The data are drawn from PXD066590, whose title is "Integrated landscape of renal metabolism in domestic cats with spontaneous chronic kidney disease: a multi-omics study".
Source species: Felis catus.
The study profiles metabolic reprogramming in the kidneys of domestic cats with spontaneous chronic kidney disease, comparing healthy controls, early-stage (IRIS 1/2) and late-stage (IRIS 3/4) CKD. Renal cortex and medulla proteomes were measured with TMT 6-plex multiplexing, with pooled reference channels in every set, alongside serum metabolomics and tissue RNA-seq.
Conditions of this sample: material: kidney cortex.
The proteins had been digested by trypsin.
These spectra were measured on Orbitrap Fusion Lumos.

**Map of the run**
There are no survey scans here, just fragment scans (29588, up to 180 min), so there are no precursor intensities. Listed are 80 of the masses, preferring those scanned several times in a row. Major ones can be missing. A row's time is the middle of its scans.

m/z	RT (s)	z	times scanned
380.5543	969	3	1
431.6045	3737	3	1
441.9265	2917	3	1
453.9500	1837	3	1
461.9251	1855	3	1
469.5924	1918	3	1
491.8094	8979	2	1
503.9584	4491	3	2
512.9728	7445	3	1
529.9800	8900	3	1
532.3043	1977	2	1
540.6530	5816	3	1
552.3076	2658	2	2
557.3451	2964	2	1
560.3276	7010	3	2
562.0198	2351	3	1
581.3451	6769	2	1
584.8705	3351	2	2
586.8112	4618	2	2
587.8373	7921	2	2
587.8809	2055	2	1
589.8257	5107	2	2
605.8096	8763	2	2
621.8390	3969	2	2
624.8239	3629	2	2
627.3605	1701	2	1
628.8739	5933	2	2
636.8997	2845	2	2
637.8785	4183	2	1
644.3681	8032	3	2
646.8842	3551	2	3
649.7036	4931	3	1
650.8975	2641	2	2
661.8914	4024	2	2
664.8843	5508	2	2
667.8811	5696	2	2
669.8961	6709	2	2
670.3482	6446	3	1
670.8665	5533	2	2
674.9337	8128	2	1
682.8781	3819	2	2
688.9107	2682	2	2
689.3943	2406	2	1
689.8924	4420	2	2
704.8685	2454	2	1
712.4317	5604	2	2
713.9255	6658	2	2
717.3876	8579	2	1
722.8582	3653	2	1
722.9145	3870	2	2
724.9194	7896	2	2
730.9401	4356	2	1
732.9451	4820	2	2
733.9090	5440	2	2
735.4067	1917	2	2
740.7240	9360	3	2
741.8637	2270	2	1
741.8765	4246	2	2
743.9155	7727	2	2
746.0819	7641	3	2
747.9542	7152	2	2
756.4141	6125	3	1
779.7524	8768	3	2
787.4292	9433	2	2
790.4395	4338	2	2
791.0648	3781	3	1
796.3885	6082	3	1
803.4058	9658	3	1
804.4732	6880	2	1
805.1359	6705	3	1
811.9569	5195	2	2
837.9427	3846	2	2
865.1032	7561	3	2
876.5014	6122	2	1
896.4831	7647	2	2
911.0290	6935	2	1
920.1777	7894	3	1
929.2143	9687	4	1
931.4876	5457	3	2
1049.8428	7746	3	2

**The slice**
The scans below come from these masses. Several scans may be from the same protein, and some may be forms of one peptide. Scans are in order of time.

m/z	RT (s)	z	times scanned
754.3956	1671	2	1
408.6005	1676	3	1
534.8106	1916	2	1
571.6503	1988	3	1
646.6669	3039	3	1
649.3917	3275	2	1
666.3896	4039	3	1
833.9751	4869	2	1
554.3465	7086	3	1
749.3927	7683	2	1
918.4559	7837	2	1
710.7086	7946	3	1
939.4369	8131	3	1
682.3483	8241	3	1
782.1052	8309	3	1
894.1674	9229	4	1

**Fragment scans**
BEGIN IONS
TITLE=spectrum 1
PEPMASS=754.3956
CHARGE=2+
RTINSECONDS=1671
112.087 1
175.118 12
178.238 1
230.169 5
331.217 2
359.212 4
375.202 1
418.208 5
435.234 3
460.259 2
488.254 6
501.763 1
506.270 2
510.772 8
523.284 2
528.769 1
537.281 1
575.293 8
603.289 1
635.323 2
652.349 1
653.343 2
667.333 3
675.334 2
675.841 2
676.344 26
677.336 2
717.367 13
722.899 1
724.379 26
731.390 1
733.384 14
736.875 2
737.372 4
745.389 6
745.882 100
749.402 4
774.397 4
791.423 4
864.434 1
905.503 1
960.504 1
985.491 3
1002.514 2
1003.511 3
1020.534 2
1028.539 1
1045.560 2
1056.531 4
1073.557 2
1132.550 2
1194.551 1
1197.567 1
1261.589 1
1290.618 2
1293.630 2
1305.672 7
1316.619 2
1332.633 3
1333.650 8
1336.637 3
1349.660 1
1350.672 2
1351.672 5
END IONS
ID: (+229.16)-EEFRPNAPYR [99%]
Protein: 4-aminobutyrate aminotransferase, mitochondrial (ABAT, A0ABI7WPM3)
Interpreted peaks:
  175.118 y1
  435.234 y3
  506.270 y4
  717.367 y6
  1020.534 y8
  510.772 y8^2
  575.293 y9^2
  359.212 b1
  488.254 b2
  635.323 b3
  791.423 b4
  1002.514 b6
  501.763 b6^2
  1073.557 b7
  537.281 b7^2
  667.333 b9^2
  418.208 y3-17
  603.289 y5-17
  1003.511 y8-17
  1132.550 y9-17
  774.397 b4-17
  985.491 b6-17
  1056.531 b7-17
  528.769 b7-17^2
  331.217 a1
  460.259 a2
  1045.560 a7
  745.389 precursor-18^2
  745.882 precursor-17^2
  112.087 imm. R-17
  230.169 whole tag

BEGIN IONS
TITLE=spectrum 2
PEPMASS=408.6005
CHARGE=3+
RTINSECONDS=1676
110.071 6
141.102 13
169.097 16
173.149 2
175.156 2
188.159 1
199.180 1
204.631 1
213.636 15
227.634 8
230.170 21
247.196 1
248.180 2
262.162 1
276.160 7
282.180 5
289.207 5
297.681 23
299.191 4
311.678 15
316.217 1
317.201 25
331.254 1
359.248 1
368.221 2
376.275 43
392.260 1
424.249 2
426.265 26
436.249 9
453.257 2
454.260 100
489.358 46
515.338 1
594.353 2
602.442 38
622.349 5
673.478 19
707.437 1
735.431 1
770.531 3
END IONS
ID: (+229.16)-SHPALLK(+229.16) [99%]
Protein: 4-aminobutyrate aminotransferase, mitochondrial (ABAT, A0ABI7WPM3)
Interpreted peaks:
  376.275 y1
  489.358 y2
  602.442 y3
  673.478 y4
  770.531 y5
  317.201 b1
  454.260 b2
  227.634 b2^2
  276.160 b3^2
  622.349 b4
  311.678 b4^2
  735.431 b5
  368.221 b5^2
  359.248 y1-17
  436.249 b2-18
  289.207 a1
  426.265 a2
  594.353 a4
  707.437 a5
  141.102 internal-PA-28
  169.097 internal-PA
  282.180 internal-PAL
  110.071 imm. H
  230.170 whole tag

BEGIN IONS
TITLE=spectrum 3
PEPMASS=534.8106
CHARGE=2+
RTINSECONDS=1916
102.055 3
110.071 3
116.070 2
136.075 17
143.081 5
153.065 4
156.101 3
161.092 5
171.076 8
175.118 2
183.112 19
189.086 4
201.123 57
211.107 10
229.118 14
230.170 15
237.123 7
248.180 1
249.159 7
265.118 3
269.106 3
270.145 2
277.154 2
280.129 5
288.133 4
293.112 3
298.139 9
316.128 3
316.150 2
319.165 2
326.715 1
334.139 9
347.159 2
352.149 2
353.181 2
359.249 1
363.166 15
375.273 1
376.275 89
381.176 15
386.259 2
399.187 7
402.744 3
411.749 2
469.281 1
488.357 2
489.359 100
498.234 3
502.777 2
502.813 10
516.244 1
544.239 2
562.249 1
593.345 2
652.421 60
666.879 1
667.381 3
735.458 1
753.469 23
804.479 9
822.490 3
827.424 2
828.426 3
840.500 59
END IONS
ID: EVSTYIK(+229.16) [99%]
Protein: Elongation factor 1-alpha 1 (EEF1A1, Q66RN5)
Interpreted peaks:
  376.275 y1
  489.359 y2
  652.421 y3
  753.469 y4
  840.500 y5
  229.118 b2
  316.150 b3
  359.249 y1-17
  735.458 y4-18
  822.490 y5-18
  411.749 y5-18^2
  211.107 b2-18
  298.139 b3-18
  399.187 b4-18
  562.249 b5-18
  102.055 a1
  201.123 a2
  161.092 internal-ST-28
  171.076 internal-ST-18
  189.086 internal-ST
  237.123 internal-TY-28
  249.159 internal-YI-28
  265.118 internal-TY
  277.154 internal-YI
  334.139 internal-STY-18
  352.149 internal-STY
  136.075 imm. Y
  230.170 whole tag

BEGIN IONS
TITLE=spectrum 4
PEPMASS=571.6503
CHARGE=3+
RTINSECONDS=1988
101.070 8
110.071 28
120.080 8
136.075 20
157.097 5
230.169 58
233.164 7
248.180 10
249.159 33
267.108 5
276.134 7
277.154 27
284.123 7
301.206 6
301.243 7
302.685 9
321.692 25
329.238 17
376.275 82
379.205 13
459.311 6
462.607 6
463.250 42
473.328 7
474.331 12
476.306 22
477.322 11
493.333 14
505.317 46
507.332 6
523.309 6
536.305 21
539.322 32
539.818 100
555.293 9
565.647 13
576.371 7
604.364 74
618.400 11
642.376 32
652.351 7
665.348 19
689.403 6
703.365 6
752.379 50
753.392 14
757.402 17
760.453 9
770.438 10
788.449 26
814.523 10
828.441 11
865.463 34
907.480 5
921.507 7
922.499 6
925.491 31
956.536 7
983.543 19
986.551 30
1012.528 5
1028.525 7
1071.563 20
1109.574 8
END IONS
ID: (+229.16)-VFQPSPADHEK(+229.16) [99%]
Protein: Large ribosomal subunit protein uL30m (RPS3A, A0ABI7W1M3)
Interpreted peaks:
  376.275 y1
  505.317 y2
  642.376 y3
  321.692 y3^2
  757.402 y4
  379.205 y4^2
  828.441 y5
  925.491 y6
  463.250 y6^2
  1012.528 y7
  1109.574 y8
  555.293 y8^2
  329.238 b1
  476.306 b2
  604.364 b3
  788.449 b5
  956.536 b7
  1071.563 b8
  907.480 y6-18
  770.438 b5-18
  301.243 a1
  576.371 a3
  760.453 a5
  565.647 precursor-18^3
  267.108 internal-HE
  276.134 internal-FQ
  284.123 internal-PAD
  101.070 imm. Q
  110.071 imm. H
  120.080 imm. F
  230.169 whole tag

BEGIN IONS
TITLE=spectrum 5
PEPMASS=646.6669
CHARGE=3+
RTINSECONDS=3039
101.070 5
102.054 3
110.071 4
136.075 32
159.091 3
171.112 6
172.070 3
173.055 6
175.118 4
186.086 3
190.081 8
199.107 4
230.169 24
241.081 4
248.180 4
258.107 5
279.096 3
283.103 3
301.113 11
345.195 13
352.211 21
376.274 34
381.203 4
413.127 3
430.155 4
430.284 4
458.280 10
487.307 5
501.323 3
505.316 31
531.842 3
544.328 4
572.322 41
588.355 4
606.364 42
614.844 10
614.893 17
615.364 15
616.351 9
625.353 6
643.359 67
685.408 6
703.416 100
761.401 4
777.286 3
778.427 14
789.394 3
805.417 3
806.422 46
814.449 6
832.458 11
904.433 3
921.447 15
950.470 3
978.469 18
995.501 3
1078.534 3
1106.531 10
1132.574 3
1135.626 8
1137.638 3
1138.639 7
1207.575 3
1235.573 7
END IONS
ID: (+229.16)-DINAYN(+0.98)GQEPTEK(+229.16) [99%]
Protein: Peroxiredoxin-6 (PRDX6, A0ABI7WE97)
Interpreted peaks:
  376.274 y1
  505.316 y2
  606.364 y3
  703.416 y4
  352.211 y4^2
  832.458 y5
  1132.574 y8
  345.195 b1
  458.280 b2
  572.322 b3
  643.359 b4
  806.422 b5
  921.447 b6
  978.469 b7
  1106.531 b8
  1235.573 b9
  487.307 y2-18
  588.355 y3-18
  685.408 y4-18
  814.449 y5-18
  625.353 b4-18
  789.394 b5-17
  430.284 a2
  544.328 a3
  615.364 a4
  778.427 a5
  950.470 a7
  1078.534 a8
  1207.575 a9
  171.112 internal-PT-28
  173.055 internal-N(+0.98)G
  186.086 internal-NA
  199.107 internal-PT
  258.107 internal-QE
  279.096 internal-YN(+0.98)
  301.113 internal-N(+0.98)GQ
  430.155 internal-N(+0.98)GQE
  101.070 imm. Q
  102.054 imm. E
  136.075 imm. Y
  230.169 whole tag

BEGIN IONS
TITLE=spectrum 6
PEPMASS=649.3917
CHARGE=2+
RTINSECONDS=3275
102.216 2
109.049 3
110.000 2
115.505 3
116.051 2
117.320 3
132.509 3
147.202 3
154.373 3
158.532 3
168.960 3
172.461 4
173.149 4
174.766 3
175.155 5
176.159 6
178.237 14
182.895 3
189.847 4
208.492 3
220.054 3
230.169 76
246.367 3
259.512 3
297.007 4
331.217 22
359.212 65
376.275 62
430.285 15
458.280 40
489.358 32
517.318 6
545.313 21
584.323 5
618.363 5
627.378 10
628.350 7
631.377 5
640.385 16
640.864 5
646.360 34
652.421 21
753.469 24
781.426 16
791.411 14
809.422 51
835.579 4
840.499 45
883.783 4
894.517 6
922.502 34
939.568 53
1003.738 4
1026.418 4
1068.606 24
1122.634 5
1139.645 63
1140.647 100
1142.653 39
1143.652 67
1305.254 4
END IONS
Relative to scan 3, the neutral mass is about 229.16 Da heavier. Shared peaks include that scan's y1, y2, y3, y4 and y5. Moved by the same mass: scan 3's b2 to 458.280, b3 to 545.313.
ID: (+229.16)-EVSTYIK(+229.16) [99%]
Protein: Elongation factor 1-alpha 1 (EEF1A1, Q66RN5)
Interpreted peaks:
  376.275 y1
  489.358 y2
  652.421 y3
  753.469 y4
  840.499 y5
  939.568 y6
  359.212 b1
  458.280 b2
  545.313 b3
  646.360 b4
  809.422 b5
  922.502 b6
  628.350 b4-18
  791.411 b5-18
  331.217 a1
  430.285 a2
  517.318 a3
  618.363 a4
  781.426 a5
  894.517 a6
  640.385 precursor-18^2
  230.169 whole tag

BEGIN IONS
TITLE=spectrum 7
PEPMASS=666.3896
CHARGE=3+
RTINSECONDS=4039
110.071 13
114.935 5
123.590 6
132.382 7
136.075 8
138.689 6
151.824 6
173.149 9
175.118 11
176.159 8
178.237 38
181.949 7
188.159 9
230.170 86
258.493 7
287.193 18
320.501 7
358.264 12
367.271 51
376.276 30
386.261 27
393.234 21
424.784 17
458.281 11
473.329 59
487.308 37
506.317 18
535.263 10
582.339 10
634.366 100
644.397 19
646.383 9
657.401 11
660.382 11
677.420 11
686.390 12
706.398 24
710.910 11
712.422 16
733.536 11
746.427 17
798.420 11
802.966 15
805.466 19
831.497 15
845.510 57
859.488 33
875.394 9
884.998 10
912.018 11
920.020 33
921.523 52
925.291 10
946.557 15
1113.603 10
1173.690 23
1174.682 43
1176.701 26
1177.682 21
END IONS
ID: (+229.16)-YLAEVATGDDK(+229.16)K(+229.16) [99%]
Protein: 14-3-3 domain-containing protein (SFN, A0ABI8A695)
Interpreted peaks:
  376.276 y1
  733.536 y2
  367.271 y2^2
  424.784 y3^2
  646.383 y8^2
  710.910 y9^2
  746.427 y10^2
  802.966 y11^2
  393.234 b1
  506.317 b2
  706.398 b4
  805.466 b5
  358.264 y1-18
  946.557 y4-17
  1174.682 y7-18
  660.382 precursor-18^3
  136.075 imm. Y
  230.170 whole tag

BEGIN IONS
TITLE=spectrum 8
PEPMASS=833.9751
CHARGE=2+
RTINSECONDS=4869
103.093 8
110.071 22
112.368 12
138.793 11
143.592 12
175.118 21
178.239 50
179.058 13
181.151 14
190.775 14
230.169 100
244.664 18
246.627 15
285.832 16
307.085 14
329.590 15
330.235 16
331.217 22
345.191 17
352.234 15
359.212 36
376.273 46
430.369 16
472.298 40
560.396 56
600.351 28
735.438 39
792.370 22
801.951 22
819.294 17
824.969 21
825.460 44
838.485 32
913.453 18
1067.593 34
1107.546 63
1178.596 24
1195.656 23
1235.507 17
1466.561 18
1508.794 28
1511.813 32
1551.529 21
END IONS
ID: (+229.16)-ELQTQYDALK(+229.16) [99%]
Protein: Myosin XVIIIA (MYO18A, A0ABI8AK07)
Interpreted peaks:
  376.273 y1
  560.396 y3
  838.485 y5
  1067.593 y7
  1195.656 y8
  359.212 b1
  472.298 b2
  600.351 b3
  1107.546 b7
  1178.596 b8
  331.217 a1
  824.969 precursor-18^2
  825.460 precursor-17^2
  230.169 whole tag

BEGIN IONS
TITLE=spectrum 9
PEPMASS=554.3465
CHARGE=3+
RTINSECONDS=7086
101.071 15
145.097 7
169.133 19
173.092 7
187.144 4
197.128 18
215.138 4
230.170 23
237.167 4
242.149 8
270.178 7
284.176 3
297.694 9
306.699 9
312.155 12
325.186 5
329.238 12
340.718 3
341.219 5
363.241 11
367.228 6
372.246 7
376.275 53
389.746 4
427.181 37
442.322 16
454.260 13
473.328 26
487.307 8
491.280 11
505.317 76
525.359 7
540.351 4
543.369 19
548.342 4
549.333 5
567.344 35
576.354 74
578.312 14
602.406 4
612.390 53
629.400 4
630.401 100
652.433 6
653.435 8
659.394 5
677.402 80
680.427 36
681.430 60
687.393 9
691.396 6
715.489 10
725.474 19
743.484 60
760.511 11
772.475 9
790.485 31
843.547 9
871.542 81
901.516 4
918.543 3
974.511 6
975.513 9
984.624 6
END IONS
ID: (+229.16)-VITSLQLTAEK(+229.16) [99%]
Protein: Peroxiredoxin-6 (PRDX6, A0ABI7WE97)
Interpreted peaks:
  376.275 y1
  505.317 y2
  576.354 y3
  677.402 y4
  790.485 y5
  918.543 y6
  329.238 b1
  442.322 b2
  543.369 b3
  630.401 b4
  743.484 b5
  871.542 b6
  984.624 b7
  487.307 y2-18
  659.394 y4-18
  772.475 y5-18
  901.516 y6-17
  525.359 b3-18
  612.390 b4-18
  725.474 b5-18
  602.406 a4
  715.489 a5
  843.547 a6
  548.342 precursor-18^3
  145.097 internal-TA-28
  173.092 internal-TA
  187.144 internal-IT-28
  197.128 internal-IT-18
  215.138 internal-IT
  242.149 internal-LQ
  101.071 imm. Q
  230.170 whole tag

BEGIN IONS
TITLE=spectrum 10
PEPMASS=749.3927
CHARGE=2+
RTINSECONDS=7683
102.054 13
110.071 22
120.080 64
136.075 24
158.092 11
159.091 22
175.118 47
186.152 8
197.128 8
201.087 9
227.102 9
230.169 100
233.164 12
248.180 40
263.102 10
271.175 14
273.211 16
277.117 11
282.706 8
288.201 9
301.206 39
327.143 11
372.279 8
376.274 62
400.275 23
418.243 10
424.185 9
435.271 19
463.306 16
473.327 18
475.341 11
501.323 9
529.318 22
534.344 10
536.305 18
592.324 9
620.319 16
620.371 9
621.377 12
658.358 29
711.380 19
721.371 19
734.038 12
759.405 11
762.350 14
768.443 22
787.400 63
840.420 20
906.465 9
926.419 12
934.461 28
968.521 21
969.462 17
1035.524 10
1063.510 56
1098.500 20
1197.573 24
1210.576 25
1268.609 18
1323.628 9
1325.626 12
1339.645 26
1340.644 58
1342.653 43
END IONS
ID: (+229.16)-AVEEEFEFLR [99%]
Protein: Protein PML (PML, A0ABI7YLR5)
Interpreted peaks:
  175.118 y1
  288.201 y2
  435.271 y3
  711.380 y5
  840.420 y6
  969.462 y7
  1098.500 y8
  1197.573 y9
  301.206 b1
  400.275 b2
  529.318 b3
  658.358 b4
  787.400 b5
  934.461 b6
  1063.510 b7
  1210.576 b8
  158.092 y1-17
  271.175 y2-17
  418.243 y3-17
  273.211 a1
  372.279 a2
  501.323 a3
  759.405 a5
  277.117 internal-EF
  424.185 internal-FEF
  102.054 imm. E
  120.080 imm. F
  230.169 whole tag

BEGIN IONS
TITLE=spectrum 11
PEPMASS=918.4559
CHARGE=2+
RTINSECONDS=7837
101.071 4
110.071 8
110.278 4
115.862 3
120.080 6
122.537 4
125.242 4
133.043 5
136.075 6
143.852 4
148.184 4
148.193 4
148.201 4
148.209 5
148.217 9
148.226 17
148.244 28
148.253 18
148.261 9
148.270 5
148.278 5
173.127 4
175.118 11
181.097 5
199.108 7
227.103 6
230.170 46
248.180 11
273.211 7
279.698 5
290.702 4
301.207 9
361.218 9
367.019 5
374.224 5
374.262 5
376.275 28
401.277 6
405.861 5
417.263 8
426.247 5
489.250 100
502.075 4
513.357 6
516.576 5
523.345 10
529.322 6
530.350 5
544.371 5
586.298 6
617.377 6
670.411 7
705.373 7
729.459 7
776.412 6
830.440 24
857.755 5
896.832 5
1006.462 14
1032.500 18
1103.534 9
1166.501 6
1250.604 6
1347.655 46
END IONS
ID: (+229.16)-GSDPFASDC(+57.02)FFK(+229.16) [99%]
Protein: Epidermal growth factor receptor pathway substrate 15 (EPS15, A0ABI7YZM7)
Interpreted peaks:
  376.275 y1
  523.345 y2
  670.411 y3
  830.440 y4
  1032.500 y6
  1103.534 y7
  1250.604 y8
  1347.655 y9
  374.224 b2
  489.250 b3
  586.298 b4
  1006.462 b8
  1166.501 b9
  120.080 imm. F
  133.043 imm. C(cam)
  230.170 whole tag

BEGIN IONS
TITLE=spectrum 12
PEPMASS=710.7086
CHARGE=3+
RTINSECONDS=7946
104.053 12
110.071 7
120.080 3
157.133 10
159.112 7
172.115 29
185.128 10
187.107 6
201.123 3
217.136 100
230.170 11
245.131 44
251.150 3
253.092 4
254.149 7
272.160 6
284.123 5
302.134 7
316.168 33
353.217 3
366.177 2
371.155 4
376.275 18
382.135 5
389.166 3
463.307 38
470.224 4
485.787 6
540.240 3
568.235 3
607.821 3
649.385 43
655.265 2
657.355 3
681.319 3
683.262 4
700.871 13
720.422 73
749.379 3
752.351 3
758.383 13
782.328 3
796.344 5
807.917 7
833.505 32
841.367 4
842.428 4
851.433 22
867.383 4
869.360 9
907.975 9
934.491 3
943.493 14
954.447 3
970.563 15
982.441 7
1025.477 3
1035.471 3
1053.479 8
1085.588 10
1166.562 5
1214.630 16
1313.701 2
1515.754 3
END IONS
ID: MIALSVDSVEDHLAWSK(+229.16) [99%]
Protein: Peroxiredoxin-6 (PRDX6, A0ABI7WE97)
Interpreted peaks:
  376.275 y1
  463.307 y2
  649.385 y3
  720.422 y4
  833.505 y5
  970.563 y6
  485.787 y6^2
  1085.588 y7
  1214.630 y8
  607.821 y8^2
  1313.701 y9
  657.355 y9^2
  700.871 y10^2
  1515.754 y11
  758.383 y11^2
  807.917 y12^2
  851.433 y13^2
  907.975 y14^2
  943.493 y15^2
  245.131 b2
  316.168 b3
  749.379 y11-18^2
  842.428 y13-18^2
  934.491 y15-18^2
  217.136 a2
  157.133 internal-IA-28
  159.112 internal-SV-28
  185.128 internal-IA
  187.107 internal-SV
  201.123 internal-LS
  251.150 internal-HL
  253.092 internal-DH
  254.149 internal-ALS-18
  272.160 internal-ALS
  284.123 internal-SVD-18
  302.134 internal-SVD
  366.177 internal-DHL
  382.135 internal-EDH
  389.166 internal-SVDS
  104.053 imm. M
  110.071 imm. H
  230.170 whole tag

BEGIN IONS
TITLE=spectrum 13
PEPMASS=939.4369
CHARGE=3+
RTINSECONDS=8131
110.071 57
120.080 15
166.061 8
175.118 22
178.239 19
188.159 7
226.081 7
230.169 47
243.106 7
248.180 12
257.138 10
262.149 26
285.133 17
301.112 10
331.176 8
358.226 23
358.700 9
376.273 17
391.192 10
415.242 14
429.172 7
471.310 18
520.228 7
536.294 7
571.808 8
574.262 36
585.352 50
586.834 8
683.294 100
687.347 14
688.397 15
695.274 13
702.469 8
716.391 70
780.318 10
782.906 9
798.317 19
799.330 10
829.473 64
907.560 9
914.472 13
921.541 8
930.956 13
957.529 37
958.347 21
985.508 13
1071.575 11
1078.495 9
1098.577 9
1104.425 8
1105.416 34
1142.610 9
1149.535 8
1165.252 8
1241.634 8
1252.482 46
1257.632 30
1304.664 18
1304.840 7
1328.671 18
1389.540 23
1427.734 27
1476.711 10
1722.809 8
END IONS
ID: (+229.16)-QLNMIQNADAVHFFC(+57.02)N(+0.98)YEESR [99%]
Protein: 4-aminobutyrate aminotransferase, mitochondrial (ABAT, A0ABI7WPM3)
Interpreted peaks:
  175.118 y1
  262.149 y2
  391.192 y3
  520.228 y4
  683.294 y5
  798.317 y6
  958.347 y7
  1105.416 y8
  1252.482 y9
  1389.540 y10
  695.274 y10^2
  780.318 y12^2
  358.226 b1
  471.310 b2
  585.352 b3
  716.391 b4
  829.473 b5
  957.529 b6
  1071.575 b7
  1142.610 b8
  1257.632 b9
  1328.671 b10
  1427.734 b11
  782.906 b12^2
  688.397 a4
  243.106 internal-QN
  257.138 internal-HF-28
  285.133 internal-HF
  301.112 internal-NAD
  429.172 internal-QNAD
  110.071 imm. H
  120.080 imm. F
  230.169 whole tag

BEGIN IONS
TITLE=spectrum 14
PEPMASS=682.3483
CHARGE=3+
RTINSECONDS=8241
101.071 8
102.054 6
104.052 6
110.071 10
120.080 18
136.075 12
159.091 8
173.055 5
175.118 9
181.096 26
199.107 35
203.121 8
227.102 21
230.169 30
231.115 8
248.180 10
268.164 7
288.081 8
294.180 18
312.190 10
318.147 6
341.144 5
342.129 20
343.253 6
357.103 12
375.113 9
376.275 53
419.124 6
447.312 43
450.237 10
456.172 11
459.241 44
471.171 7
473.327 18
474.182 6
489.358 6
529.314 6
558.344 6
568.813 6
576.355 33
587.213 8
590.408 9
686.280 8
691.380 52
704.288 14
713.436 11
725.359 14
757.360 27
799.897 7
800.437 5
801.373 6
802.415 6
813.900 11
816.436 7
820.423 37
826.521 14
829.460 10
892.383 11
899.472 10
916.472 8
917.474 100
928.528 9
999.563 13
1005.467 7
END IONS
ID: DGDSVMVLPTIPEDEAK(+229.16) [99%]
Protein: Peroxiredoxin-6 (PRDX6, A0ABI7WE97)
Interpreted peaks:
  376.275 y1
  447.312 y2
  576.355 y3
  691.380 y4
  820.423 y5
  917.474 y6
  459.241 y6^2
  173.055 b2
  288.081 b3
  375.113 b4
  474.182 b5
  704.288 b7
  558.344 y3-18
  802.415 y5-18
  899.472 y6-18
  450.237 y6-18^2
  357.103 b4-18
  456.172 b5-18
  587.213 b6-18
  686.280 b7-18
  181.096 internal-PT-18
  199.107 internal-PT
  203.121 internal-VM-28
  227.102 internal-PE
  231.115 internal-VM
  294.180 internal-LPT-18
  312.190 internal-LPT
  318.147 internal-SVM
  342.129 internal-PED
  471.171 internal-PEDE
  102.054 imm. E
  104.052 imm. M
  230.169 whole tag

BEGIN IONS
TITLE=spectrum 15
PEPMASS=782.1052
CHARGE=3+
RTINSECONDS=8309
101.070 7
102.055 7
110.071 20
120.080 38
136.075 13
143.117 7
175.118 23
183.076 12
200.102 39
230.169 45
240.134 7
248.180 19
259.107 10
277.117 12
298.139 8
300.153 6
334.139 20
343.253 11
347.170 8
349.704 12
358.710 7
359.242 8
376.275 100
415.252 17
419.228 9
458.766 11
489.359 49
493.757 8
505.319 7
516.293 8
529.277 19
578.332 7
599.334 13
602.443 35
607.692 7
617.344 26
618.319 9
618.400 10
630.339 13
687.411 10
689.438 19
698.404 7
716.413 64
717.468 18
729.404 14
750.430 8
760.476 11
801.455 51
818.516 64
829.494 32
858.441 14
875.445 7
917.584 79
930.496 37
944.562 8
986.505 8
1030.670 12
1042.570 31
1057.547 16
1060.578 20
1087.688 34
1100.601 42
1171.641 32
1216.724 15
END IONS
ID: (+229.16)-AGSATVLSGSIAGLEGGSQLALR [99%]
Protein: Myosin XVIIIA (MYO18A, A0ABI8AK07)
Interpreted peaks:
  175.118 y1
  359.242 y3
  687.411 y6
  801.455 y8
  930.496 y9
  1100.601 y11
  1171.641 y12
  516.293 b4
  617.344 b5
  716.413 b6
  829.494 b7
  1060.578 b10
  599.334 b5-18
  698.404 b6-18
  1042.570 b10-18
  300.153 internal-GLE
  101.070 imm. Q
  102.055 imm. E
  230.169 whole tag

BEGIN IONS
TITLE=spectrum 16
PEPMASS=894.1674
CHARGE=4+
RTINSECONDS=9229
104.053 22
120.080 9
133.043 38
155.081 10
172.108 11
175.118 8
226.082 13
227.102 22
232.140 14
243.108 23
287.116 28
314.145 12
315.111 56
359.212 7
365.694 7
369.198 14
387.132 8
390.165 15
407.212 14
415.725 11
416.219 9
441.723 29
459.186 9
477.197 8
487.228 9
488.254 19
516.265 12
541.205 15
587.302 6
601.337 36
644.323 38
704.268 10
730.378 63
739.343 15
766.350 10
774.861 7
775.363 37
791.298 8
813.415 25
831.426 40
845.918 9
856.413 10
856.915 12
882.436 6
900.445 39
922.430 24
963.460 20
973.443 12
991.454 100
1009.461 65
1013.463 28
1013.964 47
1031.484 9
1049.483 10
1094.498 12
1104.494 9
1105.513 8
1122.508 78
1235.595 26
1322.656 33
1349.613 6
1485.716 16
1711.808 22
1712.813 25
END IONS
ID: (+229.16)-EELETC(+57.02)MINQAPGC(+57.02)PEYSILSFMGAFHGR [99%]
Protein: 4-aminobutyrate aminotransferase, mitochondrial (ABAT, A0ABI7WPM3)
Interpreted peaks:
  175.118 y1
  232.140 y2
  369.198 y3
  516.265 y4
  587.302 y5
  644.323 y6
  775.363 y7
  922.430 y8
  1009.461 y9
  1322.656 y12
  1485.716 y13
  1711.808 y15
  856.413 y15^2
  1013.463 y18^2
  359.212 b1
  488.254 b2
  601.337 b3
  730.378 b4
  831.426 b5
  991.454 b6
  1349.613 b9
  1105.513 y10-17
  813.415 b5-18
  973.443 b6-18
  1104.494 b7-18
  963.460 a6
  155.081 internal-PG
  227.102 internal-PE
  243.108 internal-NQ
  314.145 internal-NQA
  315.111 internal-PGC(+57.02)
  387.132 internal-C(+57.02)PE
  390.165 internal-PEY
  477.197 internal-PEYS
  487.228 internal-MINQ
  541.205 internal-PGC(+57.02)PE
  704.268 internal-PGC(+57.02)PEY
  104.053 imm. M
  120.080 imm. F
  133.043 imm. C(cam)
  856.915 y15^2 iso1
  1013.964 y18^2 iso1
  1712.813 y15 iso1

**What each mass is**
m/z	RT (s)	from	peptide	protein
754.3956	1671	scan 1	(+229.16)-EEFRPNAPYR	ABAT
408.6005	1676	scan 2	(+229.16)-SHPALLK(+229.16)	ABAT
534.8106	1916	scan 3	EVSTYIK(+229.16)	EEF1A1
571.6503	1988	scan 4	(+229.16)-VFQPSPADHEK(+229.16)	RPS3A
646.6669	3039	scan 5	(+229.16)-DINAYN(+0.98)GQEPTEK(+229.16)	PRDX6
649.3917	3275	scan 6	(+229.16)-EVSTYIK(+229.16)	EEF1A1
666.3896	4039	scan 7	(+229.16)-YLAEVATGDDK(+229.16)K(+229.16)	SFN
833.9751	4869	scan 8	(+229.16)-ELQTQYDALK(+229.16)	MYO18A
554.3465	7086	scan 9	(+229.16)-VITSLQLTAEK(+229.16)	PRDX6
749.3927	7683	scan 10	(+229.16)-AVEEEFEFLR	PML
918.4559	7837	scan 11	(+229.16)-GSDPFASDC(+57.02)FFK(+229.16)	EPS15
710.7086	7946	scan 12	MIALSVDSVEDHLAWSK(+229.16)	PRDX6
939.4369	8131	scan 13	(+229.16)-QLNMIQNADAVHFFC(+57.02)N(+0.98)YEESR	ABAT
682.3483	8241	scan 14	DGDSVMVLPTIPEDEAK(+229.16)	PRDX6
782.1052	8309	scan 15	(+229.16)-AGSATVLSGSIAGLEGGSQLALR	MYO18A
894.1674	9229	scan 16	(+229.16)-EELETC(+57.02)MINQAPGC(+57.02)PEYSILSFMGAFHGR	ABAT

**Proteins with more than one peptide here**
- Scans 1, 2, 13 and 16: 4 peptides of 4-aminobutyrate aminotransferase, mitochondrial (ABAT, A0ABI7WPM3). These scans cover residues 61-81, 108-114, 192-220 and 368-377 of its 584 residues.
- Scans 5, 9, 12 and 14: 4 peptides of Peroxiredoxin-6 (PRDX6, A0ABI7WE97). These scans cover residues 90-119, 185-195 and 205-221 of its 246 residues.
- Scans 8 and 15: 2 peptides of Myosin XVIIIA (MYO18A, A0ABI8AK07). These scans cover residues 934-956 and 1284-1293 of its 2380 residues.